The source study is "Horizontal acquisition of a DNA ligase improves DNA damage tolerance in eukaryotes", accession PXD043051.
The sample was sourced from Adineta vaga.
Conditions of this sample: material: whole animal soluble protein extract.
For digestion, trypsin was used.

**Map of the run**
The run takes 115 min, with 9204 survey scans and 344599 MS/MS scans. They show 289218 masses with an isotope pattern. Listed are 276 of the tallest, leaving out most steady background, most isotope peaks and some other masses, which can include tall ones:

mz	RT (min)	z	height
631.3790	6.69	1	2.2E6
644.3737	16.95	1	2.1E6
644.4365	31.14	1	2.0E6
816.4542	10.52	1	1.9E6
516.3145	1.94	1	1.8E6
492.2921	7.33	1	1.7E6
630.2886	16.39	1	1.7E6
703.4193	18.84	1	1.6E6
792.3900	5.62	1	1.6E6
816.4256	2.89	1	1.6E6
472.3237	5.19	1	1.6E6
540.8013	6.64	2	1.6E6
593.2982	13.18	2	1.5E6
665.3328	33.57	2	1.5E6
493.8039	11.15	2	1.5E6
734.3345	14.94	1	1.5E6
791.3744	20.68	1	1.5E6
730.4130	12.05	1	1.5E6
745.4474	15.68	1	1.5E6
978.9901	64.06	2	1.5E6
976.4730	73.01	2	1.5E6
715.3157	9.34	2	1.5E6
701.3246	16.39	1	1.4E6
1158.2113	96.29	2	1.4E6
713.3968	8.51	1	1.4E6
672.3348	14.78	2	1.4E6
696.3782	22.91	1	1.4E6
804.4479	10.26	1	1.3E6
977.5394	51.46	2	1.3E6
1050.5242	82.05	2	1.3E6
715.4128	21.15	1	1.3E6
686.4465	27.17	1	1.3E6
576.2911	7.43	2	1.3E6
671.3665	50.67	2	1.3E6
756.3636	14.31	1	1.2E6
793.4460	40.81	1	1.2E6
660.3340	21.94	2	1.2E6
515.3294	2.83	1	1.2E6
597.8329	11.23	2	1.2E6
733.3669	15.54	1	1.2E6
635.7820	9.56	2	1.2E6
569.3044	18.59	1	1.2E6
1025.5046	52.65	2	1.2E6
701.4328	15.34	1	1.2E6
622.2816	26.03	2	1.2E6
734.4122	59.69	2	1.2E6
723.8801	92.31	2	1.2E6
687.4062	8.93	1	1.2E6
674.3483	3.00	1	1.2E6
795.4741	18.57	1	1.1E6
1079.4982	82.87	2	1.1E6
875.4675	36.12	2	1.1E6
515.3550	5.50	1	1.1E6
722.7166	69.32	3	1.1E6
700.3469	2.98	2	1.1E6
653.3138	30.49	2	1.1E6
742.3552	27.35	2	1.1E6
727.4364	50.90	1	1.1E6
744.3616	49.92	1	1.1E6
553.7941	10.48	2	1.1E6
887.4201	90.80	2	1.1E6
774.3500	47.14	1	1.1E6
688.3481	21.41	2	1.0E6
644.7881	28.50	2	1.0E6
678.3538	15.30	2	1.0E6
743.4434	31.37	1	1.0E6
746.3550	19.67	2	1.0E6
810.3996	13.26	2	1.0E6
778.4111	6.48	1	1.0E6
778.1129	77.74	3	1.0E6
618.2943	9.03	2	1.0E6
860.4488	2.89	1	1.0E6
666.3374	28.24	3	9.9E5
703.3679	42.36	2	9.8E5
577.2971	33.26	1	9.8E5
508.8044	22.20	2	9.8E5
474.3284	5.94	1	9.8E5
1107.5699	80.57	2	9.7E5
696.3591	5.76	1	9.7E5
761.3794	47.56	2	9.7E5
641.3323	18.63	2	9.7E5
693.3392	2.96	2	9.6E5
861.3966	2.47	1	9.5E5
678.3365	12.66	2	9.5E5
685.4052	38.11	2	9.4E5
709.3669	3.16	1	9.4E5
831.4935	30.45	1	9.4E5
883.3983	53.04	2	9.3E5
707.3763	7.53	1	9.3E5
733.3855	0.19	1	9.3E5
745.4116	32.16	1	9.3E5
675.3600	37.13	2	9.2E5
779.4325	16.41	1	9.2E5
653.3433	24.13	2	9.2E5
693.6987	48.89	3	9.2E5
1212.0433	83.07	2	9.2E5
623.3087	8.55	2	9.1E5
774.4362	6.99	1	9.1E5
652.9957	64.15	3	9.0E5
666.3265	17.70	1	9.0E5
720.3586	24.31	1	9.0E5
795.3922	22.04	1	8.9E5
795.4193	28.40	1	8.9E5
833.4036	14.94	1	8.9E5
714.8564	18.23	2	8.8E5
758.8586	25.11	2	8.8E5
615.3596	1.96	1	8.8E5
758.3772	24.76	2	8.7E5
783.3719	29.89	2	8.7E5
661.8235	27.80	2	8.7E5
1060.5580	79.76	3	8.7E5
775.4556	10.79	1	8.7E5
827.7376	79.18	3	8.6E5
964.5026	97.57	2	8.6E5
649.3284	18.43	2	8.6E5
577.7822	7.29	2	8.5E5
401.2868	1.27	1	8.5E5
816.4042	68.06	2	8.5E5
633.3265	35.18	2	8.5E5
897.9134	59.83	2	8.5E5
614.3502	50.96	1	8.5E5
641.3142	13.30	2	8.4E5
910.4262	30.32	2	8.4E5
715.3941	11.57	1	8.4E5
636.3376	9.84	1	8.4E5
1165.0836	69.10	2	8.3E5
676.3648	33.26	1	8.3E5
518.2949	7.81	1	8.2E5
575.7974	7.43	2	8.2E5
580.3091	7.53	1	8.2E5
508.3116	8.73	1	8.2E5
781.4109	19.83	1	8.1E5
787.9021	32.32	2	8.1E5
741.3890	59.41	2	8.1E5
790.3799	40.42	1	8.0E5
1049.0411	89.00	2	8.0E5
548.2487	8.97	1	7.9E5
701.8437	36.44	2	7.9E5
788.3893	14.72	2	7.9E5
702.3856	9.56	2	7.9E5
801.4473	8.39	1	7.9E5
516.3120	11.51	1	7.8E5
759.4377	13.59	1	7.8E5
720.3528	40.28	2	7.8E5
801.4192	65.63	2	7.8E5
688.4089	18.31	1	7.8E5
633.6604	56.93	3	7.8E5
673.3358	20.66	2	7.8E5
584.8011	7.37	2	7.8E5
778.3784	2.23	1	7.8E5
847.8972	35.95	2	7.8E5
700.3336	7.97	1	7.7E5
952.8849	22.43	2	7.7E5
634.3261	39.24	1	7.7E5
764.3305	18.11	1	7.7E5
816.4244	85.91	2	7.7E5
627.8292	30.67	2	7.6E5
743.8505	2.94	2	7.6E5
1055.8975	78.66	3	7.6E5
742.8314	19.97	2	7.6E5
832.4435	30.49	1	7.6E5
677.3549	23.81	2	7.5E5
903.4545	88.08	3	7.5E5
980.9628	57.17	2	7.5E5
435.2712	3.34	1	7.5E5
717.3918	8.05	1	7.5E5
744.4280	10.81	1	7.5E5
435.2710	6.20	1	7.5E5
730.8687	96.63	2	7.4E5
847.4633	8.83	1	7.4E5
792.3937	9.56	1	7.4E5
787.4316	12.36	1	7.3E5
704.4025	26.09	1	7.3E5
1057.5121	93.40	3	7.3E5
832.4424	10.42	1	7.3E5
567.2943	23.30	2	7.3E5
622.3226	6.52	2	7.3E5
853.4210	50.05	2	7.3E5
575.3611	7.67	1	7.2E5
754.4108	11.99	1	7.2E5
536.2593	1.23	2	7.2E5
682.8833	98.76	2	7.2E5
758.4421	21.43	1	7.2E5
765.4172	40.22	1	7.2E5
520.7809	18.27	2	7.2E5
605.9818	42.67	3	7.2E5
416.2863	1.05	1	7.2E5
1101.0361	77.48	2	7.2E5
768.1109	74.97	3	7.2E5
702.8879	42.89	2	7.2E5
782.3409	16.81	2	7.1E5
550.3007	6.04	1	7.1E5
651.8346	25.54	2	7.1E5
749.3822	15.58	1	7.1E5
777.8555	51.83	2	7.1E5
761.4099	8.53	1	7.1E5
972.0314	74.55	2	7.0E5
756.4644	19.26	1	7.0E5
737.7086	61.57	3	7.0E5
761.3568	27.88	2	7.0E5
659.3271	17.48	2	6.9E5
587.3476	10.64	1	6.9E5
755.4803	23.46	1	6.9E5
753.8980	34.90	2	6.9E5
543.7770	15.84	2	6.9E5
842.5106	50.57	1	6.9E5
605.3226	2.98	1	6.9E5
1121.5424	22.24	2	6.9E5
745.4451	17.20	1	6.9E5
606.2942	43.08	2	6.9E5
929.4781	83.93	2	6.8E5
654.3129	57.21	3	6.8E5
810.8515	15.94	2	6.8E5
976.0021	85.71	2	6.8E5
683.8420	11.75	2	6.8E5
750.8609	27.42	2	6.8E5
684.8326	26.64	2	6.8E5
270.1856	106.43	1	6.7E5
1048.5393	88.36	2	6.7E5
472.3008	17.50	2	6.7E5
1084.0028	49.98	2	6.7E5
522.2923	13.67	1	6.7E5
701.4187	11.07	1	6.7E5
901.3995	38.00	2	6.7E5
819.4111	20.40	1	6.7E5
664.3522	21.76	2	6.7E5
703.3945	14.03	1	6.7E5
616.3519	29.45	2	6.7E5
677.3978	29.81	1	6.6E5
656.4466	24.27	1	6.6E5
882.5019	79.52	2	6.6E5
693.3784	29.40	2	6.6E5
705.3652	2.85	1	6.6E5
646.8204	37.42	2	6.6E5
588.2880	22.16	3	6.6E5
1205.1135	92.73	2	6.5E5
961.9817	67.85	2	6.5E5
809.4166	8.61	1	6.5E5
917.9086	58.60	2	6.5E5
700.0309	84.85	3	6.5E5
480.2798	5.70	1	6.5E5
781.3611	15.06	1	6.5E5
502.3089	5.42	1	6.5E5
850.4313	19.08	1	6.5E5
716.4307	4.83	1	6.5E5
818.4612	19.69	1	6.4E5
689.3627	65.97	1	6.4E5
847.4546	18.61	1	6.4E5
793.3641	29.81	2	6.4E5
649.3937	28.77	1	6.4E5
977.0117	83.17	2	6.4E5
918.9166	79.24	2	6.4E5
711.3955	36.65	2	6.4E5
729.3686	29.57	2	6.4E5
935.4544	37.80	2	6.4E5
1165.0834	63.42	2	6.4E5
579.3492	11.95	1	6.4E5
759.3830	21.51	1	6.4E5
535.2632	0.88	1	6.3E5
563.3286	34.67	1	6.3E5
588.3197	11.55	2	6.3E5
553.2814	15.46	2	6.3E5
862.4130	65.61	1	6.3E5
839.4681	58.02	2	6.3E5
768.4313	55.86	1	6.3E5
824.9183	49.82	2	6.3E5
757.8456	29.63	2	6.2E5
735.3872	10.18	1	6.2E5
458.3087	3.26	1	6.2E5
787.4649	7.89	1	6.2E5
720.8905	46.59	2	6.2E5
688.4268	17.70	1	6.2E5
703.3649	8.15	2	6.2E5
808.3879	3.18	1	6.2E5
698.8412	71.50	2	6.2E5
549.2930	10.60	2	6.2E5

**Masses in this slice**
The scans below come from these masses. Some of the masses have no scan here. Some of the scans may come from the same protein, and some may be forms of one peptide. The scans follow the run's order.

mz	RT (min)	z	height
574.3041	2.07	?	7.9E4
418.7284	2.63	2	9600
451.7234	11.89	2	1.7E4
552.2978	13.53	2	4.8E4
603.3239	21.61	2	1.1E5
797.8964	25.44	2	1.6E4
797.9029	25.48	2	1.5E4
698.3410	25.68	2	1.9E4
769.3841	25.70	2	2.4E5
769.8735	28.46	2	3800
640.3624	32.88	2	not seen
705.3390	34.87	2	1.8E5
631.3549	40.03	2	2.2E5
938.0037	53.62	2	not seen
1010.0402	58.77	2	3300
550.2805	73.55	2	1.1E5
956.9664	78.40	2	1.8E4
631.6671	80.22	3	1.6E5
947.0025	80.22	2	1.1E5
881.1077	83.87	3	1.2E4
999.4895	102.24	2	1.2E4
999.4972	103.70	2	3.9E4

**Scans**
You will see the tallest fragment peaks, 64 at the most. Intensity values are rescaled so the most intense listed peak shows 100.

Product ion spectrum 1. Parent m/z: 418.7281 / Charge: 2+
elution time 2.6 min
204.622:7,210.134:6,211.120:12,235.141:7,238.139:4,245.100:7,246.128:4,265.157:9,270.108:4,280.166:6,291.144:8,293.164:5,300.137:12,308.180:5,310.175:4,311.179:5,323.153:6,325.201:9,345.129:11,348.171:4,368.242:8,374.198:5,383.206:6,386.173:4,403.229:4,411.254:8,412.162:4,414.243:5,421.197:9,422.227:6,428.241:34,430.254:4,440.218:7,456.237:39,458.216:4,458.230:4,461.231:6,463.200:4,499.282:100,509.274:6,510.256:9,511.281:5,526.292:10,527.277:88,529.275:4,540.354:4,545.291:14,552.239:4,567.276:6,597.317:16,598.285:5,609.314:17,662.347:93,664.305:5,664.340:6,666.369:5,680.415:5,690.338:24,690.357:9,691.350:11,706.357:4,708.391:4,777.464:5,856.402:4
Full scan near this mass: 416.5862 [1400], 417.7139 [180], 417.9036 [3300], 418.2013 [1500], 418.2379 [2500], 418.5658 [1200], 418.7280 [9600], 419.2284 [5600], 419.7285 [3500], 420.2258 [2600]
Best hit: ARPMAYK
Probability correct: 0.98
Competing matches: nothing close
Source protein: a variant or close relative of General stress protein FMN-binding split barrel domain-containing protein (QVE165_LOCUS1813, A0A813PN89, Adineta steineri)
Fragment assignments: b(2)-H2O 210.134 | b(2)-NH3 211.120 | int. PMA 300.137 | y(2) 310.175 | b(3) 325.201 | y(6)++ 383.206 | a(4) 428.241 | b(4) 456.237 | int. PMAY 463.200 | a(5) 499.282 | b(5)-NH3 510.256 | b(5) 527.277 | a(6) 662.347 | b(6) 690.338

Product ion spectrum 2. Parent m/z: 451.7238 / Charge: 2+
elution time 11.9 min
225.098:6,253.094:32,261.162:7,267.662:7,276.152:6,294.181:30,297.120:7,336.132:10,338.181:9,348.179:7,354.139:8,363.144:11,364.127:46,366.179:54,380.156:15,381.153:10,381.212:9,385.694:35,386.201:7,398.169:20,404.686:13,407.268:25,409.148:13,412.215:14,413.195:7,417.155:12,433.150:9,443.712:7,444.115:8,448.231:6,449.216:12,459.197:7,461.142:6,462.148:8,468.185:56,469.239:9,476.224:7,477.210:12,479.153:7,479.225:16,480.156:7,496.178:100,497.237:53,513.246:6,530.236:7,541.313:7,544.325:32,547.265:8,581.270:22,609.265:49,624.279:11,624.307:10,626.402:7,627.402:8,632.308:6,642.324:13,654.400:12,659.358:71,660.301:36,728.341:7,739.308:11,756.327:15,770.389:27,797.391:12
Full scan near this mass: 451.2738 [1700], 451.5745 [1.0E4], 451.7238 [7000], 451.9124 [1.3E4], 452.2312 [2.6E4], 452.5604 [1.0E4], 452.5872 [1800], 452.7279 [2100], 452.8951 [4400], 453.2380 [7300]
Best hit: DQDHIFK
Probability correct: 0.85
Competing matches: nothing close
Source protein: a variant or close relative of General stress protein FMN-binding split barrel domain-containing protein (QVE165_LOCUS1813, A0A813PN89, Adineta steineri)
Fragment assignments: y(2) 294.181 | int. DHI 366.179 | int. QDH 381.153 | y(6)-NH3++ 385.694 | y(3) 407.268 | a(4) 468.185 | b(4)-NH3 479.153 | b(4) 496.178 | int. DHIF 513.246 | y(4) 544.325 | a(5) 581.270 | b(5) 609.265 | y(5)-NH3 642.324 | y(5) 659.358 | a(6) 728.341 | b(6)-NH3 739.308 | b(6) 756.327 | y(6)-NH3 770.389

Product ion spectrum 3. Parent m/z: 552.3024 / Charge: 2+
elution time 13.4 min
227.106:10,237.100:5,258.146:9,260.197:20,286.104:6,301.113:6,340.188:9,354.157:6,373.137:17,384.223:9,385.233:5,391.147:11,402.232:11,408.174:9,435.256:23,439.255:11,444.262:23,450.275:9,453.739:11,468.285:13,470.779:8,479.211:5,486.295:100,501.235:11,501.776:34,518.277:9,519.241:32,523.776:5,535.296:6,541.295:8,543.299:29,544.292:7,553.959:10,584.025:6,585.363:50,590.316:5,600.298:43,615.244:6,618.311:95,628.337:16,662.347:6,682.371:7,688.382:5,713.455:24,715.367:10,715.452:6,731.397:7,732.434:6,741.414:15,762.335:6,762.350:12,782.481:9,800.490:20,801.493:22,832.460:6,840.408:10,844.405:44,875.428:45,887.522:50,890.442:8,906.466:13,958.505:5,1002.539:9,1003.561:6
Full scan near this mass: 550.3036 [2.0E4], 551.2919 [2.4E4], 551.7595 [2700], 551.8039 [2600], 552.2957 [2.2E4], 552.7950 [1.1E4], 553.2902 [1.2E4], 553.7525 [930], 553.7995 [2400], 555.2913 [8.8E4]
Best hit: TDSSKVPEIK
Probability correct: 0.99
Competing matches: nothing close
Source protein: General stress protein FMN-binding split barrel domain-containing protein (QVE165_LOCUS1813, A0A813PN89, Adineta steineri)
Fragment assignments: y(2) 260.197 | b(3)-H2O 286.104 | int. PEI 340.188 | b(4)-H2O 373.137 | b(4) 391.147 | y(8)-H2O++ 435.256 | int. VPEI 439.255 | y(8)++ 444.262 | y(4)-H2O 468.285 | y(4) 486.295 | b(5)-H2O 501.235 | y(9)++ 501.776 | b(5) 519.241 | precursor-H2O++ 543.299 | y(5) 585.363 | a(6) 590.316 | b(6)-H2O 600.298 | b(6) 618.311 | y(6) 713.455 | b(7) 715.367 | y(7)-H2O 782.481 | y(7) 800.490 | b(8) 844.405 | y(8) 887.522 | y(9) 1002.539

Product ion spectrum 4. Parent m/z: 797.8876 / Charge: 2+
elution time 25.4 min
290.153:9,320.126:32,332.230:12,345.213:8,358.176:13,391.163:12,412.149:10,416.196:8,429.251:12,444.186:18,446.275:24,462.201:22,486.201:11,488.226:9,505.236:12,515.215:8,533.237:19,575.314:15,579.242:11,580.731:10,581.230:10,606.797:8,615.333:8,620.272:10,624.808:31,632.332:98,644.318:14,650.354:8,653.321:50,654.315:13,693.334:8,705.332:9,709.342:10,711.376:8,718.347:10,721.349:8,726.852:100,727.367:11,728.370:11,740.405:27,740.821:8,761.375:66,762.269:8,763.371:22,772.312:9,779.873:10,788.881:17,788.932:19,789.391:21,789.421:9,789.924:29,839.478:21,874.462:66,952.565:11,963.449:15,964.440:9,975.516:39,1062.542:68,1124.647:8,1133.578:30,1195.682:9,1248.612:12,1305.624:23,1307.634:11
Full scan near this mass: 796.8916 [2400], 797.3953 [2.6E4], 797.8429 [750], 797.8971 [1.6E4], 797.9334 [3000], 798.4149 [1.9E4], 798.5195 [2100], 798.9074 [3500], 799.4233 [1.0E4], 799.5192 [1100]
Best hit: AAFGDASTLEGENK[Carbamidomethyl]K
Probability correct: 0.70
Competing matches: AAFGDASTLEGENKK[Carbamidomethyl], probability 0.05
Source protein: General stress protein FMN-binding split barrel domain-containing protein (QVE165_LOCUS1813, A0A813PN89, Adineta steineri), if the peptide is right
Fragment assignments (first sequence): b(3) 290.153 | int. FGD 320.126 | y(2) 332.230 | int. AFGD 391.163 | y(3)-NH3 429.251 | b(5)-H2O 444.186 | y(3) 446.275 | b(5) 462.201 | b(6) 533.237 | y(4) 575.314 | b(7) 620.272 | y(11)++ 624.808 | y(5) 632.332 | y(12)-H2O++ 644.318 | y(12)++ 653.321 | y(13)-NH3++ 718.347 | y(13)++ 726.852 | y(6) 761.375 | precursor-H2O++ 788.881 | precursor-NH3++ 789.391 | y(7) 874.462 | b(10) 963.449 | y(8) 975.516 | y(9) 1062.542 | y(10) 1133.578 | y(11) 1248.612 | y(12) 1305.624

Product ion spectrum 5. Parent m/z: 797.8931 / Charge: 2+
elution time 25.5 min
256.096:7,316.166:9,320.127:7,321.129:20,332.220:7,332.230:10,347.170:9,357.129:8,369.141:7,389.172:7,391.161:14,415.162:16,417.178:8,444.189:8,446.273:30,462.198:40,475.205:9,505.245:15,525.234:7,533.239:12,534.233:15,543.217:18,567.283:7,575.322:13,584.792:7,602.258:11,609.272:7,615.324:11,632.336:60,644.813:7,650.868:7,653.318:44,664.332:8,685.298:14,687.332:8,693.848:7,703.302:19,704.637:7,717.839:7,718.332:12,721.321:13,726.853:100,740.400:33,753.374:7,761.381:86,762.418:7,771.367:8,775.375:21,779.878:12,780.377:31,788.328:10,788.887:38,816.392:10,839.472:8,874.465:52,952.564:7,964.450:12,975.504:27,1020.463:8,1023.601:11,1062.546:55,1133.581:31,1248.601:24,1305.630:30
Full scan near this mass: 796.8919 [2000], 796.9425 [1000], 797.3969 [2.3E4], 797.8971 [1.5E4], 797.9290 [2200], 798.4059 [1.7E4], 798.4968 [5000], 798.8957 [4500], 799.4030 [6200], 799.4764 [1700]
Best hit: AAFGDASTLEGENK[Carbamidomethyl]K
Probability correct: 0.70
Competing matches: AAFGDASTLEGENKK[Carbamidomethyl], probability 0.05
Source protein: General stress protein FMN-binding split barrel domain-containing protein (QVE165_LOCUS1813, A0A813PN89, Adineta steineri), if the peptide is right
Fragment assignments (first sequence): int. FGD 320.127 | y(2) 332.230 | b(4) 347.170 | int. AFGD 391.161 | b(5)-H2O 444.189 | y(3) 446.273 | b(5) 462.198 | a(6) 505.245 | b(6) 533.239 | y(4) 575.322 | b(7)-H2O 602.258 | y(5) 632.336 | y(12)-NH3++ 644.813 | y(12)++ 653.318 | b(8)-H2O 703.302 | y(13)-H2O++ 717.839 | y(13)-NH3++ 718.332 | b(8) 721.321 | y(13)++ 726.853 | y(14)-H2O++ 753.374 | y(6) 761.381 | precursor-H2O++ 788.887 | b(9)-H2O 816.392 | y(7) 874.465 | y(8) 975.504 | b(11) 1020.463 | y(9) 1062.546 | y(10) 1133.581 | y(11) 1248.601 | y(12) 1305.630

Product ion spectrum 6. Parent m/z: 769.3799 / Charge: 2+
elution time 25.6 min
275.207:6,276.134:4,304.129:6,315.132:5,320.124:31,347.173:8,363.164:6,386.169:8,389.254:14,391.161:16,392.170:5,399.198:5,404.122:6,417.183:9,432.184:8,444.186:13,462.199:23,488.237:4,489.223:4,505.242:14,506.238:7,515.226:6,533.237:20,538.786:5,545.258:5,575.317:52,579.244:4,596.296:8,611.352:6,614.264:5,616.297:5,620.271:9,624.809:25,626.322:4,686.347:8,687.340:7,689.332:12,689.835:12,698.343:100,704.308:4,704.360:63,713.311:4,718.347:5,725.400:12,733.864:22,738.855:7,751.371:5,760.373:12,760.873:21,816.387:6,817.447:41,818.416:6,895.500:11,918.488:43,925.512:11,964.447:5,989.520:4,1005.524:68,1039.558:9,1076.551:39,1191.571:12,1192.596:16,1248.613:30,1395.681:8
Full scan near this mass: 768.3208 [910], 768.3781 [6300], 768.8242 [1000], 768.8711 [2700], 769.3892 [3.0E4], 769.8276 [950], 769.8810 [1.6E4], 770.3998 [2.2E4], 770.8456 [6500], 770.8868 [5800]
Best hit: AAFGDASTLEGENKK
Probability correct: 0.99
Competing matches: nothing close
Source protein: General stress protein FMN-binding split barrel domain-containing protein (QVE165_LOCUS1813, A0A813PN89, Adineta steineri)
Fragment assignments: y(2) 275.207 | int. AFG 276.134 | int. FGD 320.124 | b(4) 347.173 | y(3) 389.254 | int. AFGD 391.161 | b(5)-H2O 444.186 | b(5) 462.199 | a(6) 505.242 | b(6)-H2O 515.226 | b(6) 533.237 | y(10)++ 538.786 | y(5) 575.317 | y(11)++ 596.296 | y(12)-NH3++ 616.297 | b(7) 620.271 | y(12)++ 624.809 | y(6)-H2O 686.347 | y(6)-NH3 687.340 | y(13)-H2O++ 689.332 | y(13)-NH3++ 689.835 | y(13)++ 698.343 | y(6) 704.360 | y(14)++ 733.864 | precursor-H2O++ 760.373 | precursor-NH3++ 760.873 | b(9)-H2O 816.387 | y(7) 817.447 | y(8) 918.488 | y(9) 1005.524 | y(10) 1076.551 | y(12) 1248.613 | y(13) 1395.681

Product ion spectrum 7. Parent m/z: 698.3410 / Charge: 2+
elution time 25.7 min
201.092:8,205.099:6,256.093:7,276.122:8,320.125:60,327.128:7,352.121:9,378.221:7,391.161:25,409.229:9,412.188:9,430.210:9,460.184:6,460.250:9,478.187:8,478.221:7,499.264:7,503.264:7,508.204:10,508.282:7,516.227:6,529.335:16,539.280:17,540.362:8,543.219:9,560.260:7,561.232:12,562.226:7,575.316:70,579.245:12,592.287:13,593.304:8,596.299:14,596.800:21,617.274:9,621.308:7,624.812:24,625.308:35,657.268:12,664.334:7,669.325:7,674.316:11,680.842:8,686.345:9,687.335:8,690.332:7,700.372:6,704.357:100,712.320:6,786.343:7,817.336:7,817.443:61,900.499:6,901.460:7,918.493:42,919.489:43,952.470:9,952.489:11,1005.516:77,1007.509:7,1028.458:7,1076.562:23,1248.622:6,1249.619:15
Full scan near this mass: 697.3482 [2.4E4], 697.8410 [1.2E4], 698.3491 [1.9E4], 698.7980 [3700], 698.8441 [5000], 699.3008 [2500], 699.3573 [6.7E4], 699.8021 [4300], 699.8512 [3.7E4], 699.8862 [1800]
Against scan 6, the neutral mass is about 142.08 Da lighter. Recurring here: scan 6's y(6), y(7), y(8), y(9), y(10), y(11)++, y(12) and y(12)++. Shifted by that mass: scan 6's b(4) to 205.099 (b(2) here), b(5) to 320.125 (b(3) here), b(6) to 391.161 (b(4) here), b(7) to 478.187 (b(5) here).
Best hit: FGDASTLEGENKK
Probability correct: 0.99
Competing matches: nothing close
Source protein: General stress protein FMN-binding split barrel domain-containing protein (QVE165_LOCUS1813, A0A813PN89, Adineta steineri)
Fragment assignments: b(2) 205.099 | b(3) 320.125 | b(4) 391.161 | y(7)++ 409.229 | b(5)-H2O 460.184 | b(5) 478.187 | y(9)++ 503.264 | b(6)-H2O 561.232 | y(5) 575.316 | b(6) 579.245 | y(11)++ 596.299 | y(12)++ 624.812 | y(12)++ iso1 625.308 | b(7)-H2O 674.316 | y(6)-H2O 686.345 | y(6)-NH3 687.335 | y(6) 704.357 | y(7) 817.443 | y(8)-NH3 901.460 | y(8) 918.493 | y(8) iso1 919.489 | y(9) 1005.516 | y(10) 1076.562 | y(12) 1248.622

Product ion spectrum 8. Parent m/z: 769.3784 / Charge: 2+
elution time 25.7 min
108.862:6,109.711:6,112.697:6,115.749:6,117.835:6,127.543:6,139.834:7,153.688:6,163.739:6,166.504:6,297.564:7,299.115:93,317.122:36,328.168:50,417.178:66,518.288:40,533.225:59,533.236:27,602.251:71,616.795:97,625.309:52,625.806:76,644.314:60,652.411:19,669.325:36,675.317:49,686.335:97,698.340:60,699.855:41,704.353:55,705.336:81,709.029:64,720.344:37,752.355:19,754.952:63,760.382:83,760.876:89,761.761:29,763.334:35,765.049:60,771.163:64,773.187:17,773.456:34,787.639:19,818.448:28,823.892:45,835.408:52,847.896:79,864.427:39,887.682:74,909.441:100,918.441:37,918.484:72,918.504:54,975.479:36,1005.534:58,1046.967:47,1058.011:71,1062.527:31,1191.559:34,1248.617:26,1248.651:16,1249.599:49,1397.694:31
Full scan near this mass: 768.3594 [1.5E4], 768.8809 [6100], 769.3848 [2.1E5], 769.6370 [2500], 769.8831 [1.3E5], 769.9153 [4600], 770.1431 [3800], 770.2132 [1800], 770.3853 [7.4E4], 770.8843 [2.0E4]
Best hit: not identified

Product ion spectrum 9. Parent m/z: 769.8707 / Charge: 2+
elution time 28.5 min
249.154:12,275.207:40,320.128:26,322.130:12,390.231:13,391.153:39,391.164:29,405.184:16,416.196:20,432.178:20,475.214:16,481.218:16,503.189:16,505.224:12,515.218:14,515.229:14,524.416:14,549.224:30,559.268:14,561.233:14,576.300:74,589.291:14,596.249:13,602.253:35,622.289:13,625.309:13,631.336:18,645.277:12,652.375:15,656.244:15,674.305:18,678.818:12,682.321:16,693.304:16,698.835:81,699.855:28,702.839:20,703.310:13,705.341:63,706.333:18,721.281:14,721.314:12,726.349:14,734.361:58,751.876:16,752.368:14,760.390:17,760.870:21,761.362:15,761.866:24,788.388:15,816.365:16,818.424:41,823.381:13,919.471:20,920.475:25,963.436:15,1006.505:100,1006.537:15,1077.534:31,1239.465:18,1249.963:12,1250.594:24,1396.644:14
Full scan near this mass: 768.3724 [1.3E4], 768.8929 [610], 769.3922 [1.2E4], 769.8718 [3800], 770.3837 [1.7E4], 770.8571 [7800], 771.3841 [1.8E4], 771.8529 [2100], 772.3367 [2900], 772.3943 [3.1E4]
Compared with scan 6, the neutral mass is about 0.98 Da heavier. Shared peaks include scan 6's y(2). Moved by the same mass: scan 6's y(3) to 390.231, y(5) to 576.300, y(6) to 705.341, y(7) to 818.424, y(8) to 919.471.
Best hit: AAFGDASTLEGEN[Deamidated]KK
Probability correct: 0.98
Competing matches: nothing close
Source protein: General stress protein FMN-binding split barrel domain-containing protein (QVE165_LOCUS1813, A0A813PN89, Adineta steineri)
Fragment assignments: y(2) 275.207 | y(3) 390.231 | b(6)-H2O 515.229 | y(5)-NH3 559.268 | y(5) 576.300 | b(7)-H2O 602.253 | y(12)++ 625.309 | y(13)++ 698.835 | b(8)-H2O 703.310 | y(6) 705.341 | b(8) 721.314 | y(14)++ 734.361 | precursor-H2O++ 760.870 | precursor-NH3++ 761.362 | precursor-NH3++ iso1 761.866 | y(7) 818.424 | y(8) 919.471 | b(10) 963.436 | y(9) 1006.505 | y(10) 1077.534 | y(13) 1396.644

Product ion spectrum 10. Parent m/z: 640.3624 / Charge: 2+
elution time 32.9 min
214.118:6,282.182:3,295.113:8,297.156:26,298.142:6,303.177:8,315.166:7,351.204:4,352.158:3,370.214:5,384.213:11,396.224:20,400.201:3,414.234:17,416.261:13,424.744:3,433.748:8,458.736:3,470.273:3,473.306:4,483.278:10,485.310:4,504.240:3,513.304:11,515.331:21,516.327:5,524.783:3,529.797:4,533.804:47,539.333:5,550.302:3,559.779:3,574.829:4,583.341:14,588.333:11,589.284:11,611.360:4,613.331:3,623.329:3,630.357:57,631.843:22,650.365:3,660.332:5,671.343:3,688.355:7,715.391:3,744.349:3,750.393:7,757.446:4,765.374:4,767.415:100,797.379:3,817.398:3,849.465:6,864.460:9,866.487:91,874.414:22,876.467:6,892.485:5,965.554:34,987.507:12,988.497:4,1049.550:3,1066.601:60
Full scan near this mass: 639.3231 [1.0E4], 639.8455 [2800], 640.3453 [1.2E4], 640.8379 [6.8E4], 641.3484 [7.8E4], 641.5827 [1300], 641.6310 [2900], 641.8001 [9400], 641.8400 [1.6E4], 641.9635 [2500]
Best hit: NVTVVHDVLQR
Probability correct: 0.99
Competing matches: nothing close
Source protein: Exocyst complex component Sec8 (EDS130_LOCUS28484, A0A815PP59, Adineta ricciae)
Fragment assignments: b(2) 214.118 | b(3)-H2O 297.156 | b(3)-NH3 298.142 | y(2) 303.177 | b(3) 315.166 | y(6)++ 384.213 | b(4)-H2O 396.224 | b(4) 414.234 | y(3) 416.261 | y(7)-H2O++ 424.744 | y(7)++ 433.748 | y(8)++ 483.278 | a(5) 485.310 | b(5) 513.304 | y(4) 515.331 | y(9)++ 533.804 | y(10)-NH3++ 574.829 | y(10)++ 583.341 | y(5)-NH3 613.331 | y(5) 630.357 | precursor-NH3++ 631.843 | b(6) 650.365 | y(6)-NH3 750.393 | y(6) 767.415 | y(7)-NH3 849.465 | b(8) 864.460 | y(7) 866.487 | y(8) 965.554 | y(9) 1066.601
Apparently also in the isolation window: YMIGEVHYGGR, 2+, precursor 641.31. Ions: b(2) 295.113 | y(5) 589.284 | y(6) 688.355 | y(7) 817.398 | y(8) 874.414 | y(9) 987.507

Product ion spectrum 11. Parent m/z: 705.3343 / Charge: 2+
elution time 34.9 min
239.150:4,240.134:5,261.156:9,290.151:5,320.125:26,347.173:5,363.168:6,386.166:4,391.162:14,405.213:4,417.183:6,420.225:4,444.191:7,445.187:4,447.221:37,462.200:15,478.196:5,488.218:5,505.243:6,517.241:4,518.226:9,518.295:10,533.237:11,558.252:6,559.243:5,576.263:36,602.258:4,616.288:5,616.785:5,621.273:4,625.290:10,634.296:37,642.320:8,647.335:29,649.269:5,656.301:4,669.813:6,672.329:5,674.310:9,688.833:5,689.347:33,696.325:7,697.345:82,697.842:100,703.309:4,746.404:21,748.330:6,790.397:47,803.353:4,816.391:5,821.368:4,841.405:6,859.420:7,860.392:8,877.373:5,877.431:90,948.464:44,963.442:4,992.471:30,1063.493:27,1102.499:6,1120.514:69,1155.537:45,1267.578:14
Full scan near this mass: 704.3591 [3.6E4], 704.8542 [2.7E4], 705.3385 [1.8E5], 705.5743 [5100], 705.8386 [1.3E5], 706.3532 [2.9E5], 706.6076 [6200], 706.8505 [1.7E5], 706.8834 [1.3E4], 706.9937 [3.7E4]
Relative to scan 6, the neutral mass is about 128.09 Da lighter. The peaks in common include scan 6's b(4), b(5) and b(6). Shifted by that mass: scan 6's y(3) to 261.156 (y(2) here), y(5) to 447.221 (y(4) here), y(6) to 576.263 (y(5) here), y(7) to 689.347 (y(6) here), y(8) to 790.397 (y(7) here).
Best hit: AAFGDASTLEGENK
Probability correct: 0.99
Competing matches: nothing close
Source protein: General stress protein FMN-binding split barrel domain-containing protein (QVE165_LOCUS1813, A0A813PN89, Adineta steineri)
Fragment assignments: y(2) 261.156 | b(3) 290.151 | int. FGD 320.125 | b(4) 347.173 | int. AFGD 391.162 | b(5)-H2O 444.191 | y(4) 447.221 | b(5) 462.200 | a(6) 505.243 | b(6) 533.237 | y(5)-H2O 558.252 | y(5)-NH3 559.243 | y(5) 576.263 | b(7)-H2O 602.258 | y(12)-H2O++ 625.290 | y(12)++ 634.296 | y(13)++ 669.813 | y(6) 689.347 | precursor-H2O++ 696.325 | b(8)-H2O 703.309 | y(7) 790.397 | b(9)-H2O 816.391 | y(8)-H2O 859.420 | y(8) 877.431 | y(9) 948.464 | b(10) 963.442 | y(10) 1063.493 | y(11)-H2O 1102.499 | y(11) 1120.514 | y(12) 1267.578

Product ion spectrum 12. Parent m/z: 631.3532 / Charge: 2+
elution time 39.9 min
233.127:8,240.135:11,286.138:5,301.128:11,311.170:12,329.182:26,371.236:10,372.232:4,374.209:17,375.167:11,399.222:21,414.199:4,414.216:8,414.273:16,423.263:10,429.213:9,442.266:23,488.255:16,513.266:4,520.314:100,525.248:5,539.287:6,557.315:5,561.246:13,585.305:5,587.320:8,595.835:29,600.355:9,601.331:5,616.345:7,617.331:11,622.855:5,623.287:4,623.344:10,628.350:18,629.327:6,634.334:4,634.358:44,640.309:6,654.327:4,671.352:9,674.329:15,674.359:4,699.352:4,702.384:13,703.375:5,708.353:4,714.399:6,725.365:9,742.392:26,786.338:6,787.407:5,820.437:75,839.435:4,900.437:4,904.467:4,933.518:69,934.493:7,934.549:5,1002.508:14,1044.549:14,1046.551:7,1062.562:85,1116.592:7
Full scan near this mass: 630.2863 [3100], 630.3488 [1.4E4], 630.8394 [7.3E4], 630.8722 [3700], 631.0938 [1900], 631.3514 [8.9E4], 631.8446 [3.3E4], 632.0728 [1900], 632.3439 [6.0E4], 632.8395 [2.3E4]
Best hit: AKELWNPYLK
Probability correct: 0.99
Competing matches: nothing close
Source protein: General stress protein FMN-binding split barrel domain-containing protein (QVE165_LOCUS1813, A0A813PN89, Adineta steineri)
Fragment assignments: int. WN 301.128 | b(3)-H2O 311.170 | b(3) 329.182 | int. PYL 374.209 | int. NPY 375.167 | int. LWN 414.216 | a(4) 414.273 | y(3) 423.263 | int. ELW 429.213 | b(4) 442.266 | y(4) 520.314 | int. WNPY 561.246 | y(9)-NH3++ 587.320 | y(9)++ 595.835 | a(5) 600.355 | y(5)-NH3 617.331 | b(5) 628.350 | y(5) 634.358 | a(6) 714.399 | b(6)-NH3 725.365 | b(6) 742.392 | y(6) 820.437 | b(7) 839.435 | y(7) 933.518 | b(8) 1002.508 | y(8)-H2O 1044.549 | y(8) 1062.562

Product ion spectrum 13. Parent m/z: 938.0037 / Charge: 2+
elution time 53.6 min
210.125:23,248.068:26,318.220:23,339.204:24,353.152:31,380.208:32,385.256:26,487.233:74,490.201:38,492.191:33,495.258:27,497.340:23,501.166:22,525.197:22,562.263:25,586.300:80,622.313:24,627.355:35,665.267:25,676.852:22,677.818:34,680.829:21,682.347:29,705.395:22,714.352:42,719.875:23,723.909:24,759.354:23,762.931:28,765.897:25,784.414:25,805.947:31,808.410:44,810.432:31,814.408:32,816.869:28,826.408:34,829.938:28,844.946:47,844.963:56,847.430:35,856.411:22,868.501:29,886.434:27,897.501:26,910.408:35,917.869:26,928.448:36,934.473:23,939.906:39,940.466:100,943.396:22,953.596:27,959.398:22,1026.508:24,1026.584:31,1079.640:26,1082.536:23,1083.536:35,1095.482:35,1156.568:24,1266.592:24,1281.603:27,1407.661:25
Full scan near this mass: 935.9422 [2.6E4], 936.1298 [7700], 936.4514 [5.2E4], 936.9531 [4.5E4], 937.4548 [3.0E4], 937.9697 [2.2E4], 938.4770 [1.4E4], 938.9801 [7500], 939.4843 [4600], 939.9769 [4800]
Best hit: no reliable match

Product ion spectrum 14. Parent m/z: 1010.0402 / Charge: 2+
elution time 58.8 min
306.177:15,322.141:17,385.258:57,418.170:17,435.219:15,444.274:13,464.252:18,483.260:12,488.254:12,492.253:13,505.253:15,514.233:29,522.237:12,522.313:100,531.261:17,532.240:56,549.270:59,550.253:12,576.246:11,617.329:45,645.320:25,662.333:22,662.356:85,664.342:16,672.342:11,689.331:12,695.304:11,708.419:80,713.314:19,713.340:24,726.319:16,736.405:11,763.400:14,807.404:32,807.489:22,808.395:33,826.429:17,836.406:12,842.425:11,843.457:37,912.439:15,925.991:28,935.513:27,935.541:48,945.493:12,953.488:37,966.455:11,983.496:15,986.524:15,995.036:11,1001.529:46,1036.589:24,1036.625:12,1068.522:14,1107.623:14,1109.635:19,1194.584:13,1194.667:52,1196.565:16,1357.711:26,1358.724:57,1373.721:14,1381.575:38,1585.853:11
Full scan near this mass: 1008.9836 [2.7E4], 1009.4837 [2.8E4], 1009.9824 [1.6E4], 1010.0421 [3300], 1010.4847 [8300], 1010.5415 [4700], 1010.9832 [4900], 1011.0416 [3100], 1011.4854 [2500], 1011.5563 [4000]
Best hit: IGYTNLYSATQVSVHPLR
Probability correct: 0.99
Competing matches: nothing close
Source protein: Dolichyl-diphosphooligosaccharide--protein glycosyltransferase 48 kDa subunit (EDS130_LOCUS3150, A0A813QIG5, Adineta ricciae)
Fragment assignments: a(3) 306.177 | int. GYT 322.141 | y(3) 385.258 | b(4) 435.219 | y(4) 522.313 | b(5)-H2O 531.261 | b(5)-NH3 532.240 | b(5) 549.270 | b(6)-NH3 645.320 | b(6) 662.356 | y(6) 708.419 | b(7)-H2O 807.404 | y(7) 807.489 | b(7)-NH3 808.395 | y(15)++ 843.457 | b(8) 912.439 | y(8) 935.541 | y(17)++ 953.488 | b(9)-NH3 966.455 | b(9) 983.496 | precursor-NH3++ 1001.529 | y(9) 1036.589 | y(10) 1107.623 | b(11)-H2O 1194.584 | y(11) 1194.667 | y(12) 1357.711

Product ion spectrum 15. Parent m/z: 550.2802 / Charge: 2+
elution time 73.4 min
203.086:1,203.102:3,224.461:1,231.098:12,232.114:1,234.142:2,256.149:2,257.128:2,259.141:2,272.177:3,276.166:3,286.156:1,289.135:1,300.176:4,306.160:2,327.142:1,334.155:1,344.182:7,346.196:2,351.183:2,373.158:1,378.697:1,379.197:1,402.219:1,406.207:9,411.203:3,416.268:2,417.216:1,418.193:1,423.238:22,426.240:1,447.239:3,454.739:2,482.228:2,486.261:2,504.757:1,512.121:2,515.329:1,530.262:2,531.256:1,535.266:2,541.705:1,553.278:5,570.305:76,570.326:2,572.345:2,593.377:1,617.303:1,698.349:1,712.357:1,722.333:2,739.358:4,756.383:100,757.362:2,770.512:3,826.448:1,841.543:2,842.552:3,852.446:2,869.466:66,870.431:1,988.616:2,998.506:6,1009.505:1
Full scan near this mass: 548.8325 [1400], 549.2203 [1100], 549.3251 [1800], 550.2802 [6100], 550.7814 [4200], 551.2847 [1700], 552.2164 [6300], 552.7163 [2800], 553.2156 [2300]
Best hit: TELWFFTR
Probability correct: 0.99
Competing matches: nothing close
Source protein: General stress protein FMN-binding split barrel domain-containing protein (QVE165_LOCUS1813, A0A813PN89, Adineta steineri)
Fragment assignments: a(2) 203.102 | b(2) 231.098 | y(2)-NH3 259.141 | y(2) 276.166 | int. WF-CO 306.160 | int. WF 334.155 | b(3) 344.182 | y(5)++ 378.697 | y(3)-NH3 406.207 | y(3) 423.238 | int. LWF 447.239 | b(4) 530.262 | y(4)-NH3 553.278 | y(4) 570.305 | y(5)-NH3 739.358 | y(5) 756.383 | y(6)-NH3 852.446 | y(6) 869.466 | y(7) 998.506

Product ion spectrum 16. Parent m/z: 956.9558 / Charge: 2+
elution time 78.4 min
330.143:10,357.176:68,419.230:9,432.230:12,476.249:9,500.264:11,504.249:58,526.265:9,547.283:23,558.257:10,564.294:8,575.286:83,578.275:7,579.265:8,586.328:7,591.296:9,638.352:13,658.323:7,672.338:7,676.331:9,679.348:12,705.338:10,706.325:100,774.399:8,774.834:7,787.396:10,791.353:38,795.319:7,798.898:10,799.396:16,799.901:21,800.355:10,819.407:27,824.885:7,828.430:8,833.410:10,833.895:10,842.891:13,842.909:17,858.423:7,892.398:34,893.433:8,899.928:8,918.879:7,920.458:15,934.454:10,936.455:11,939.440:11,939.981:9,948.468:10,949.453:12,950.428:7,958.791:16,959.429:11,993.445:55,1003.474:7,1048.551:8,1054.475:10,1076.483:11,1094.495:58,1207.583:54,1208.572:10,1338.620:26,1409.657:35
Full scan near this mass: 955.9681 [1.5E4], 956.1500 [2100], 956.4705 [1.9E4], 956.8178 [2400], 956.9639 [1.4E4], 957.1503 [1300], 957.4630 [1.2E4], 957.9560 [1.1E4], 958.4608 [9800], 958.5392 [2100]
Best hit: DIQFAMLTTTDEDGSLR
Probability correct: 0.99
Competing matches: nothing close
Source protein: General stress protein FMN-binding split barrel domain-containing protein (QVE165_LOCUS1813, A0A813PN89, Adineta steineri)
Fragment assignments: b(3) 357.176 | a(4) 476.249 | b(4) 504.249 | y(5) 547.283 | b(5)-NH3 558.257 | b(5) 575.286 | y(6)-H2O 658.323 | y(6) 676.331 | y(13)++ 705.338 | b(6) 706.325 | y(7) 791.353 | b(7) 819.407 | y(15)-H2O++ 833.895 | y(15)++ 842.891 | y(8) 892.398 | b(8) 920.458 | y(9) 993.445 | b(9)-H2O 1003.474 | y(10)-H2O 1076.483 | y(10) 1094.495 | y(11) 1207.583 | y(12) 1338.620 | y(13) 1409.657

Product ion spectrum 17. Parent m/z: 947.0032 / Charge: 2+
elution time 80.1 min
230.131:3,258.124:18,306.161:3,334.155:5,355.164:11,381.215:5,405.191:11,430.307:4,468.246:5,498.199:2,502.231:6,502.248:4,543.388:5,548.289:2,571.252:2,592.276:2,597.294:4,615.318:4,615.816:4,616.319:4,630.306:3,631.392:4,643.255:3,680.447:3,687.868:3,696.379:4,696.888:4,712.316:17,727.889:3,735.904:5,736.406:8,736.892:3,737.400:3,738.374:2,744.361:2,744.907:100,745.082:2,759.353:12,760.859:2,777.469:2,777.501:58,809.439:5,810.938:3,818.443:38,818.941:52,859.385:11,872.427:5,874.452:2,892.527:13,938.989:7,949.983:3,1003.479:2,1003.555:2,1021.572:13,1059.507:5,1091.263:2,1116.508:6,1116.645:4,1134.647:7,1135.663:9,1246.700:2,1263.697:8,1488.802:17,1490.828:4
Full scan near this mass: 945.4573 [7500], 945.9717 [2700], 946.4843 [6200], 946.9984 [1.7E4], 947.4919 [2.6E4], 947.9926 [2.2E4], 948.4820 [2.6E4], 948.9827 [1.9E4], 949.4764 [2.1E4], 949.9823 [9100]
Best hit: no reliable match

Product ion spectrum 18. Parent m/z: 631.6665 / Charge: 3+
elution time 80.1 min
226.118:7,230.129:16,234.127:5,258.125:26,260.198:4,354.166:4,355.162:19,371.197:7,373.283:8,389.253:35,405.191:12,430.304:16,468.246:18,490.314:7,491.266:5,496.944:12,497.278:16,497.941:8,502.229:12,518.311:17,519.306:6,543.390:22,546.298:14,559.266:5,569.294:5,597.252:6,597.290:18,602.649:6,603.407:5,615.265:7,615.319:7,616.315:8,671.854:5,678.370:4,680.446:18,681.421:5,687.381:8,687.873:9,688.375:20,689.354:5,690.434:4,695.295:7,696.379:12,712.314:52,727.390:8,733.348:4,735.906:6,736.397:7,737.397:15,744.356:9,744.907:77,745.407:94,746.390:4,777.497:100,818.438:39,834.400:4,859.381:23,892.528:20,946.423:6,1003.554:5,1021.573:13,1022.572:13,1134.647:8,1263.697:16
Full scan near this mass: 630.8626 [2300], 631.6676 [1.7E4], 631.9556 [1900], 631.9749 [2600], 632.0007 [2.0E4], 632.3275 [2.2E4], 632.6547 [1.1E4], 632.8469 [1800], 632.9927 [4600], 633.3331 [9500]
Best hit: unidentified

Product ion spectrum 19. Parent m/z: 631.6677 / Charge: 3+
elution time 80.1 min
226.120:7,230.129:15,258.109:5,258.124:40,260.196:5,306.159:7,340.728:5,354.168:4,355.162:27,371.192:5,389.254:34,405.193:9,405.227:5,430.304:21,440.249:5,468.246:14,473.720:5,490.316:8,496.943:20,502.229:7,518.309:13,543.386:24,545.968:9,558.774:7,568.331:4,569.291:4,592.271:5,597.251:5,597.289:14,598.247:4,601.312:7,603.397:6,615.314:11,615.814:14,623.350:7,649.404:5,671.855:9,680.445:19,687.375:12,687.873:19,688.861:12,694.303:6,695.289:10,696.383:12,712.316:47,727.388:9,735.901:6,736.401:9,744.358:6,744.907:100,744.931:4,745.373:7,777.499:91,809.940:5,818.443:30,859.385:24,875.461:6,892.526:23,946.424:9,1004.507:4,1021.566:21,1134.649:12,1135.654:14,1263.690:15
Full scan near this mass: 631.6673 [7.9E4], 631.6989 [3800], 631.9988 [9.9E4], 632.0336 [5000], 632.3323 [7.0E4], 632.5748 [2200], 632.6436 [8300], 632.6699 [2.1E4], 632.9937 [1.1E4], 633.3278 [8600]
Best hit: none found

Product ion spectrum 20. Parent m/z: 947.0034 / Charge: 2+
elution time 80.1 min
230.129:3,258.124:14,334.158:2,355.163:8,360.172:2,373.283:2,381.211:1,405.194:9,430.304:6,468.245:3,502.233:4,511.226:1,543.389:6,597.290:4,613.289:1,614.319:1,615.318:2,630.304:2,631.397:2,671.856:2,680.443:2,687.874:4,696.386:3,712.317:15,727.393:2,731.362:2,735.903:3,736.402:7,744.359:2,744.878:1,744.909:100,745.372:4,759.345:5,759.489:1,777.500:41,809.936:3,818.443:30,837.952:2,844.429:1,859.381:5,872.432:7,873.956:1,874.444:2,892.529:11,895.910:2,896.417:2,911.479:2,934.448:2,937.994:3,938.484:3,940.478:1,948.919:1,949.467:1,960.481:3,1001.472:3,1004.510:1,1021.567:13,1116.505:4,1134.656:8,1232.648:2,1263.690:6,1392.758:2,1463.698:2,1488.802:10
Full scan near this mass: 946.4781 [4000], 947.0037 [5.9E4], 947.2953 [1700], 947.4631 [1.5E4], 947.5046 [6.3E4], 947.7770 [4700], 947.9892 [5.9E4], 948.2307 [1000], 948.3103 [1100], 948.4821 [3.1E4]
Best hit: no peptide assigned

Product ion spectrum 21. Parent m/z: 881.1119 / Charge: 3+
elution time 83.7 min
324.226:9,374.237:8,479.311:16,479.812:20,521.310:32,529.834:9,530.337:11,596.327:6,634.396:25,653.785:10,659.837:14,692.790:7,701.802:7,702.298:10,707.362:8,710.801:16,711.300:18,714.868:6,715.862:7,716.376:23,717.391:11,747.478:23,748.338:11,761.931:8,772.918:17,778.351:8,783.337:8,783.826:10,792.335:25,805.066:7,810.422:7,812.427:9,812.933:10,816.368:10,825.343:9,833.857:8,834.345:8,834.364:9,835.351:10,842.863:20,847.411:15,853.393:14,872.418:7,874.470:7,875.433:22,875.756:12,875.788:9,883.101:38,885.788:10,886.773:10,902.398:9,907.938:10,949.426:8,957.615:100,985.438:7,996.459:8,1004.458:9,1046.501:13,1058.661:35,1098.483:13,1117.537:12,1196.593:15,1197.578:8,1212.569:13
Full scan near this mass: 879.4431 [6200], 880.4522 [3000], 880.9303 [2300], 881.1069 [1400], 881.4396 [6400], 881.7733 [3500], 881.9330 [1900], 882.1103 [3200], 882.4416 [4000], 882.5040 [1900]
Best hit: FHTSNDTTTSVDNYTPLLLFINK
Probability correct: 0.90
Competing matches: nothing close
Source protein: Diacylglycerol kinase (OKA104_LOCUS5245, A0A814SUG0, Adineta steineri)
Fragment assignments: int. PLL 324.226 | y(3) 374.237 | y(8)++ 479.311 | y(4) 521.310 | y(9)++ 529.834 | y(9)++ iso1 530.337 | y(5) 634.396 | b(12)++ 653.785 | b(13)-H2O++ 701.802 | b(6) 702.298 | b(13)++ 710.801 | b(13)++ iso1 711.300 | y(12)-NH3++ 717.391 | y(6) 747.478 | b(14)-H2O++ 783.337 | b(14)-NH3++ 783.826 | b(14)++ 792.335 | b(15)-H2O++ 833.857 | b(15)-NH3++ 834.345 | b(15)-H2O++ iso1 834.364 | b(15)++ 842.863 | precursor-NH3+++ 875.433 | y(8) 957.615 | b(18)++ 1004.458 | y(9) 1058.661

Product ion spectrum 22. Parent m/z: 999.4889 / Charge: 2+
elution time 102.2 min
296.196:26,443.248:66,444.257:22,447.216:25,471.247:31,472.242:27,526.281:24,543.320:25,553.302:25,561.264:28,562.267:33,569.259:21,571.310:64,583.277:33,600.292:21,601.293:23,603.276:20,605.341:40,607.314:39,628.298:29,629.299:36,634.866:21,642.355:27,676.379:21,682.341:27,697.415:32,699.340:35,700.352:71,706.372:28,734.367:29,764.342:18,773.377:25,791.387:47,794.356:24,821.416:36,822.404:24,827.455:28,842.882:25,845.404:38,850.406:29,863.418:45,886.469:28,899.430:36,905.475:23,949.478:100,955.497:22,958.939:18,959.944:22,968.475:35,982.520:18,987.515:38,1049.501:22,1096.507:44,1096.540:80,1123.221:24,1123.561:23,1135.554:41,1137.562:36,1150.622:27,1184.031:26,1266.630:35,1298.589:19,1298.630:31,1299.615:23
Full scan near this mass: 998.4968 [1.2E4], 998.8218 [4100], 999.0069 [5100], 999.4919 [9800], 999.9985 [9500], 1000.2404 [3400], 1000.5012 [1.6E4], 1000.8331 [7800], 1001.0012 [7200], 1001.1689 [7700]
Best hit: VTIEGAEYWDSAASLMVR
Probability correct: 0.99
Competing matches: nothing close
Source protein: General stress protein FMN-binding split barrel domain-containing protein (QVE165_LOCUS1813, A0A813PN89, Adineta steineri)
Fragment assignments: b(3)-H2O 296.196 | b(4) 443.248 | b(6)-H2O 553.302 | b(6) 571.310 | y(5) 605.341 | y(6) 676.379 | b(7)-H2O 682.341 | b(7) 700.352 | y(15)++ 842.882 | b(8)-H2O 845.404 | b(8) 863.418 | y(16)++ 899.430 | y(9) 949.478 | b(9) 1049.501 | y(10) 1135.554 | y(11) 1298.630

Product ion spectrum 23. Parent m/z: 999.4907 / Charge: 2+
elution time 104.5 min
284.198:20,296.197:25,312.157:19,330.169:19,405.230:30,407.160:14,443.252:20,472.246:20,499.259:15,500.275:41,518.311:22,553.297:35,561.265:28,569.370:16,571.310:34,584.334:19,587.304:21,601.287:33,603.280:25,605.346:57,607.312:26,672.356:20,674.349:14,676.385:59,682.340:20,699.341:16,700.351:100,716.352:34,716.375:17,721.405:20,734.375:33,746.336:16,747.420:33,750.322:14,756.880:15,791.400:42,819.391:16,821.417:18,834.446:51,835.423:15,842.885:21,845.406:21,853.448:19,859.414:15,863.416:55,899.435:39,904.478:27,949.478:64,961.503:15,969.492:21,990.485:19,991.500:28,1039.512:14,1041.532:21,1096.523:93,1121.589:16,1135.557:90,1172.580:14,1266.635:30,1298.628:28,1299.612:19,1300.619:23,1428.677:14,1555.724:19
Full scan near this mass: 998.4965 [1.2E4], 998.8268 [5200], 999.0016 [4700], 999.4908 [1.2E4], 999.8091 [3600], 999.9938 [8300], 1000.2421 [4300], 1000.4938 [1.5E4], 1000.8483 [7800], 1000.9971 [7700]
The same precursor as scan 22, but 2 min later. Shared peaks include scan 22's b(8), y(5), y(6), y(9), y(10), y(11), y(15)++ and y(16)++.
Best hit: VTIEGAEYWDSAASLMVR
Probability correct: 0.99
Competing matches: nothing close
Source protein: General stress protein FMN-binding split barrel domain-containing protein (QVE165_LOCUS1813, A0A813PN89, Adineta steineri)
Fragment assignments: b(3)-H2O 296.197 | y(3) 405.230 | b(4) 443.252 | b(5) 500.275 | y(4) 518.311 | b(6)-H2O 553.297 | b(6) 571.310 | y(5) 605.346 | a(7) 672.356 | y(6) 676.385 | b(7)-H2O 682.340 | b(7) 700.351 | y(7) 747.420 | y(8) 834.446 | a(8) 835.423 | y(15)++ 842.885 | b(8)-H2O 845.406 | b(8) 863.416 | y(16)++ 899.435 | y(9) 949.478 | precursor-H2O++ 990.485 | y(10) 1135.557 | y(11) 1298.628 | y(14) 1555.724

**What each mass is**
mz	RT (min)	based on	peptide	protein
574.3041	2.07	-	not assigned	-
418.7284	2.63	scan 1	ARPMAYK	a variant or close relative of General stress protein FMN-binding split barrel domain-containing protein (A0A813PN89)
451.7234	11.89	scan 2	DQDHIFK	a variant or close relative of General stress protein FMN-binding split barrel domain-containing protein (A0A813PN89)
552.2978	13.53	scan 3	TDSSKVPEIK	General stress protein FMN-binding split barrel domain-containing protein (A0A813PN89)
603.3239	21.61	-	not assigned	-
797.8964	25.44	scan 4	AAFGDASTLEGENK[Carbamidomethyl]K (uncertain)	General stress protein FMN-binding split barrel domain-containing protein (A0A813PN89), if the peptide is right
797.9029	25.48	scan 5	AAFGDASTLEGENK[Carbamidomethyl]K (uncertain)	General stress protein FMN-binding split barrel domain-containing protein (A0A813PN89), if the peptide is right
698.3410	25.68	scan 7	FGDASTLEGENKK	General stress protein FMN-binding split barrel domain-containing protein (A0A813PN89)
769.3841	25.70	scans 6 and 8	AAFGDASTLEGENKK	General stress protein FMN-binding split barrel domain-containing protein (A0A813PN89)
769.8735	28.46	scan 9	AAFGDASTLEGEN[Deamidated]KK	General stress protein FMN-binding split barrel domain-containing protein (A0A813PN89)
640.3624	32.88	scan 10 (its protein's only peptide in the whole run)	NVTVVHDVLQR	Exocyst complex component Sec8 (A0A815PP59) (rests on one peptide)
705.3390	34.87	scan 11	AAFGDASTLEGENK	General stress protein FMN-binding split barrel domain-containing protein (A0A813PN89)
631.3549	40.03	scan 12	AKELWNPYLK	General stress protein FMN-binding split barrel domain-containing protein (A0A813PN89)
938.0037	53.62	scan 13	not assigned	-
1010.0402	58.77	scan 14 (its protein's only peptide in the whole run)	IGYTNLYSATQVSVHPLR	Dolichyl-diphosphooligosaccharide--protein glycosyltransferase 48 kDa subunit (A0A813QIG5) (rests on one peptide)
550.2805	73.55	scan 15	TELWFFTR	General stress protein FMN-binding split barrel domain-containing protein (A0A813PN89)
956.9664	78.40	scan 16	DIQFAMLTTTDEDGSLR	General stress protein FMN-binding split barrel domain-containing protein (A0A813PN89)
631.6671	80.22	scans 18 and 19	not assigned	-
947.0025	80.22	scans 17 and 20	not assigned	-
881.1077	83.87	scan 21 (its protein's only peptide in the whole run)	FHTSNDTTTSVDNYTPLLLFINK	Diacylglycerol kinase (A0A814SUG0) (rests on one peptide)
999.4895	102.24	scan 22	VTIEGAEYWDSAASLMVR	General stress protein FMN-binding split barrel domain-containing protein (A0A813PN89)
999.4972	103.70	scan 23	VTIEGAEYWDSAASLMVR	General stress protein FMN-binding split barrel domain-containing protein (A0A813PN89)

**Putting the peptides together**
- Scans 1, 2, 3, 6, 7, 9, 11, 12, 15, 16, 22 and 23: 10 peptides of General stress protein FMN-binding split barrel domain-containing protein (QVE165_LOCUS1813, A0A813PN89, Adineta steineri) or of its close relatives. Scans 4 and 5 may belong here too.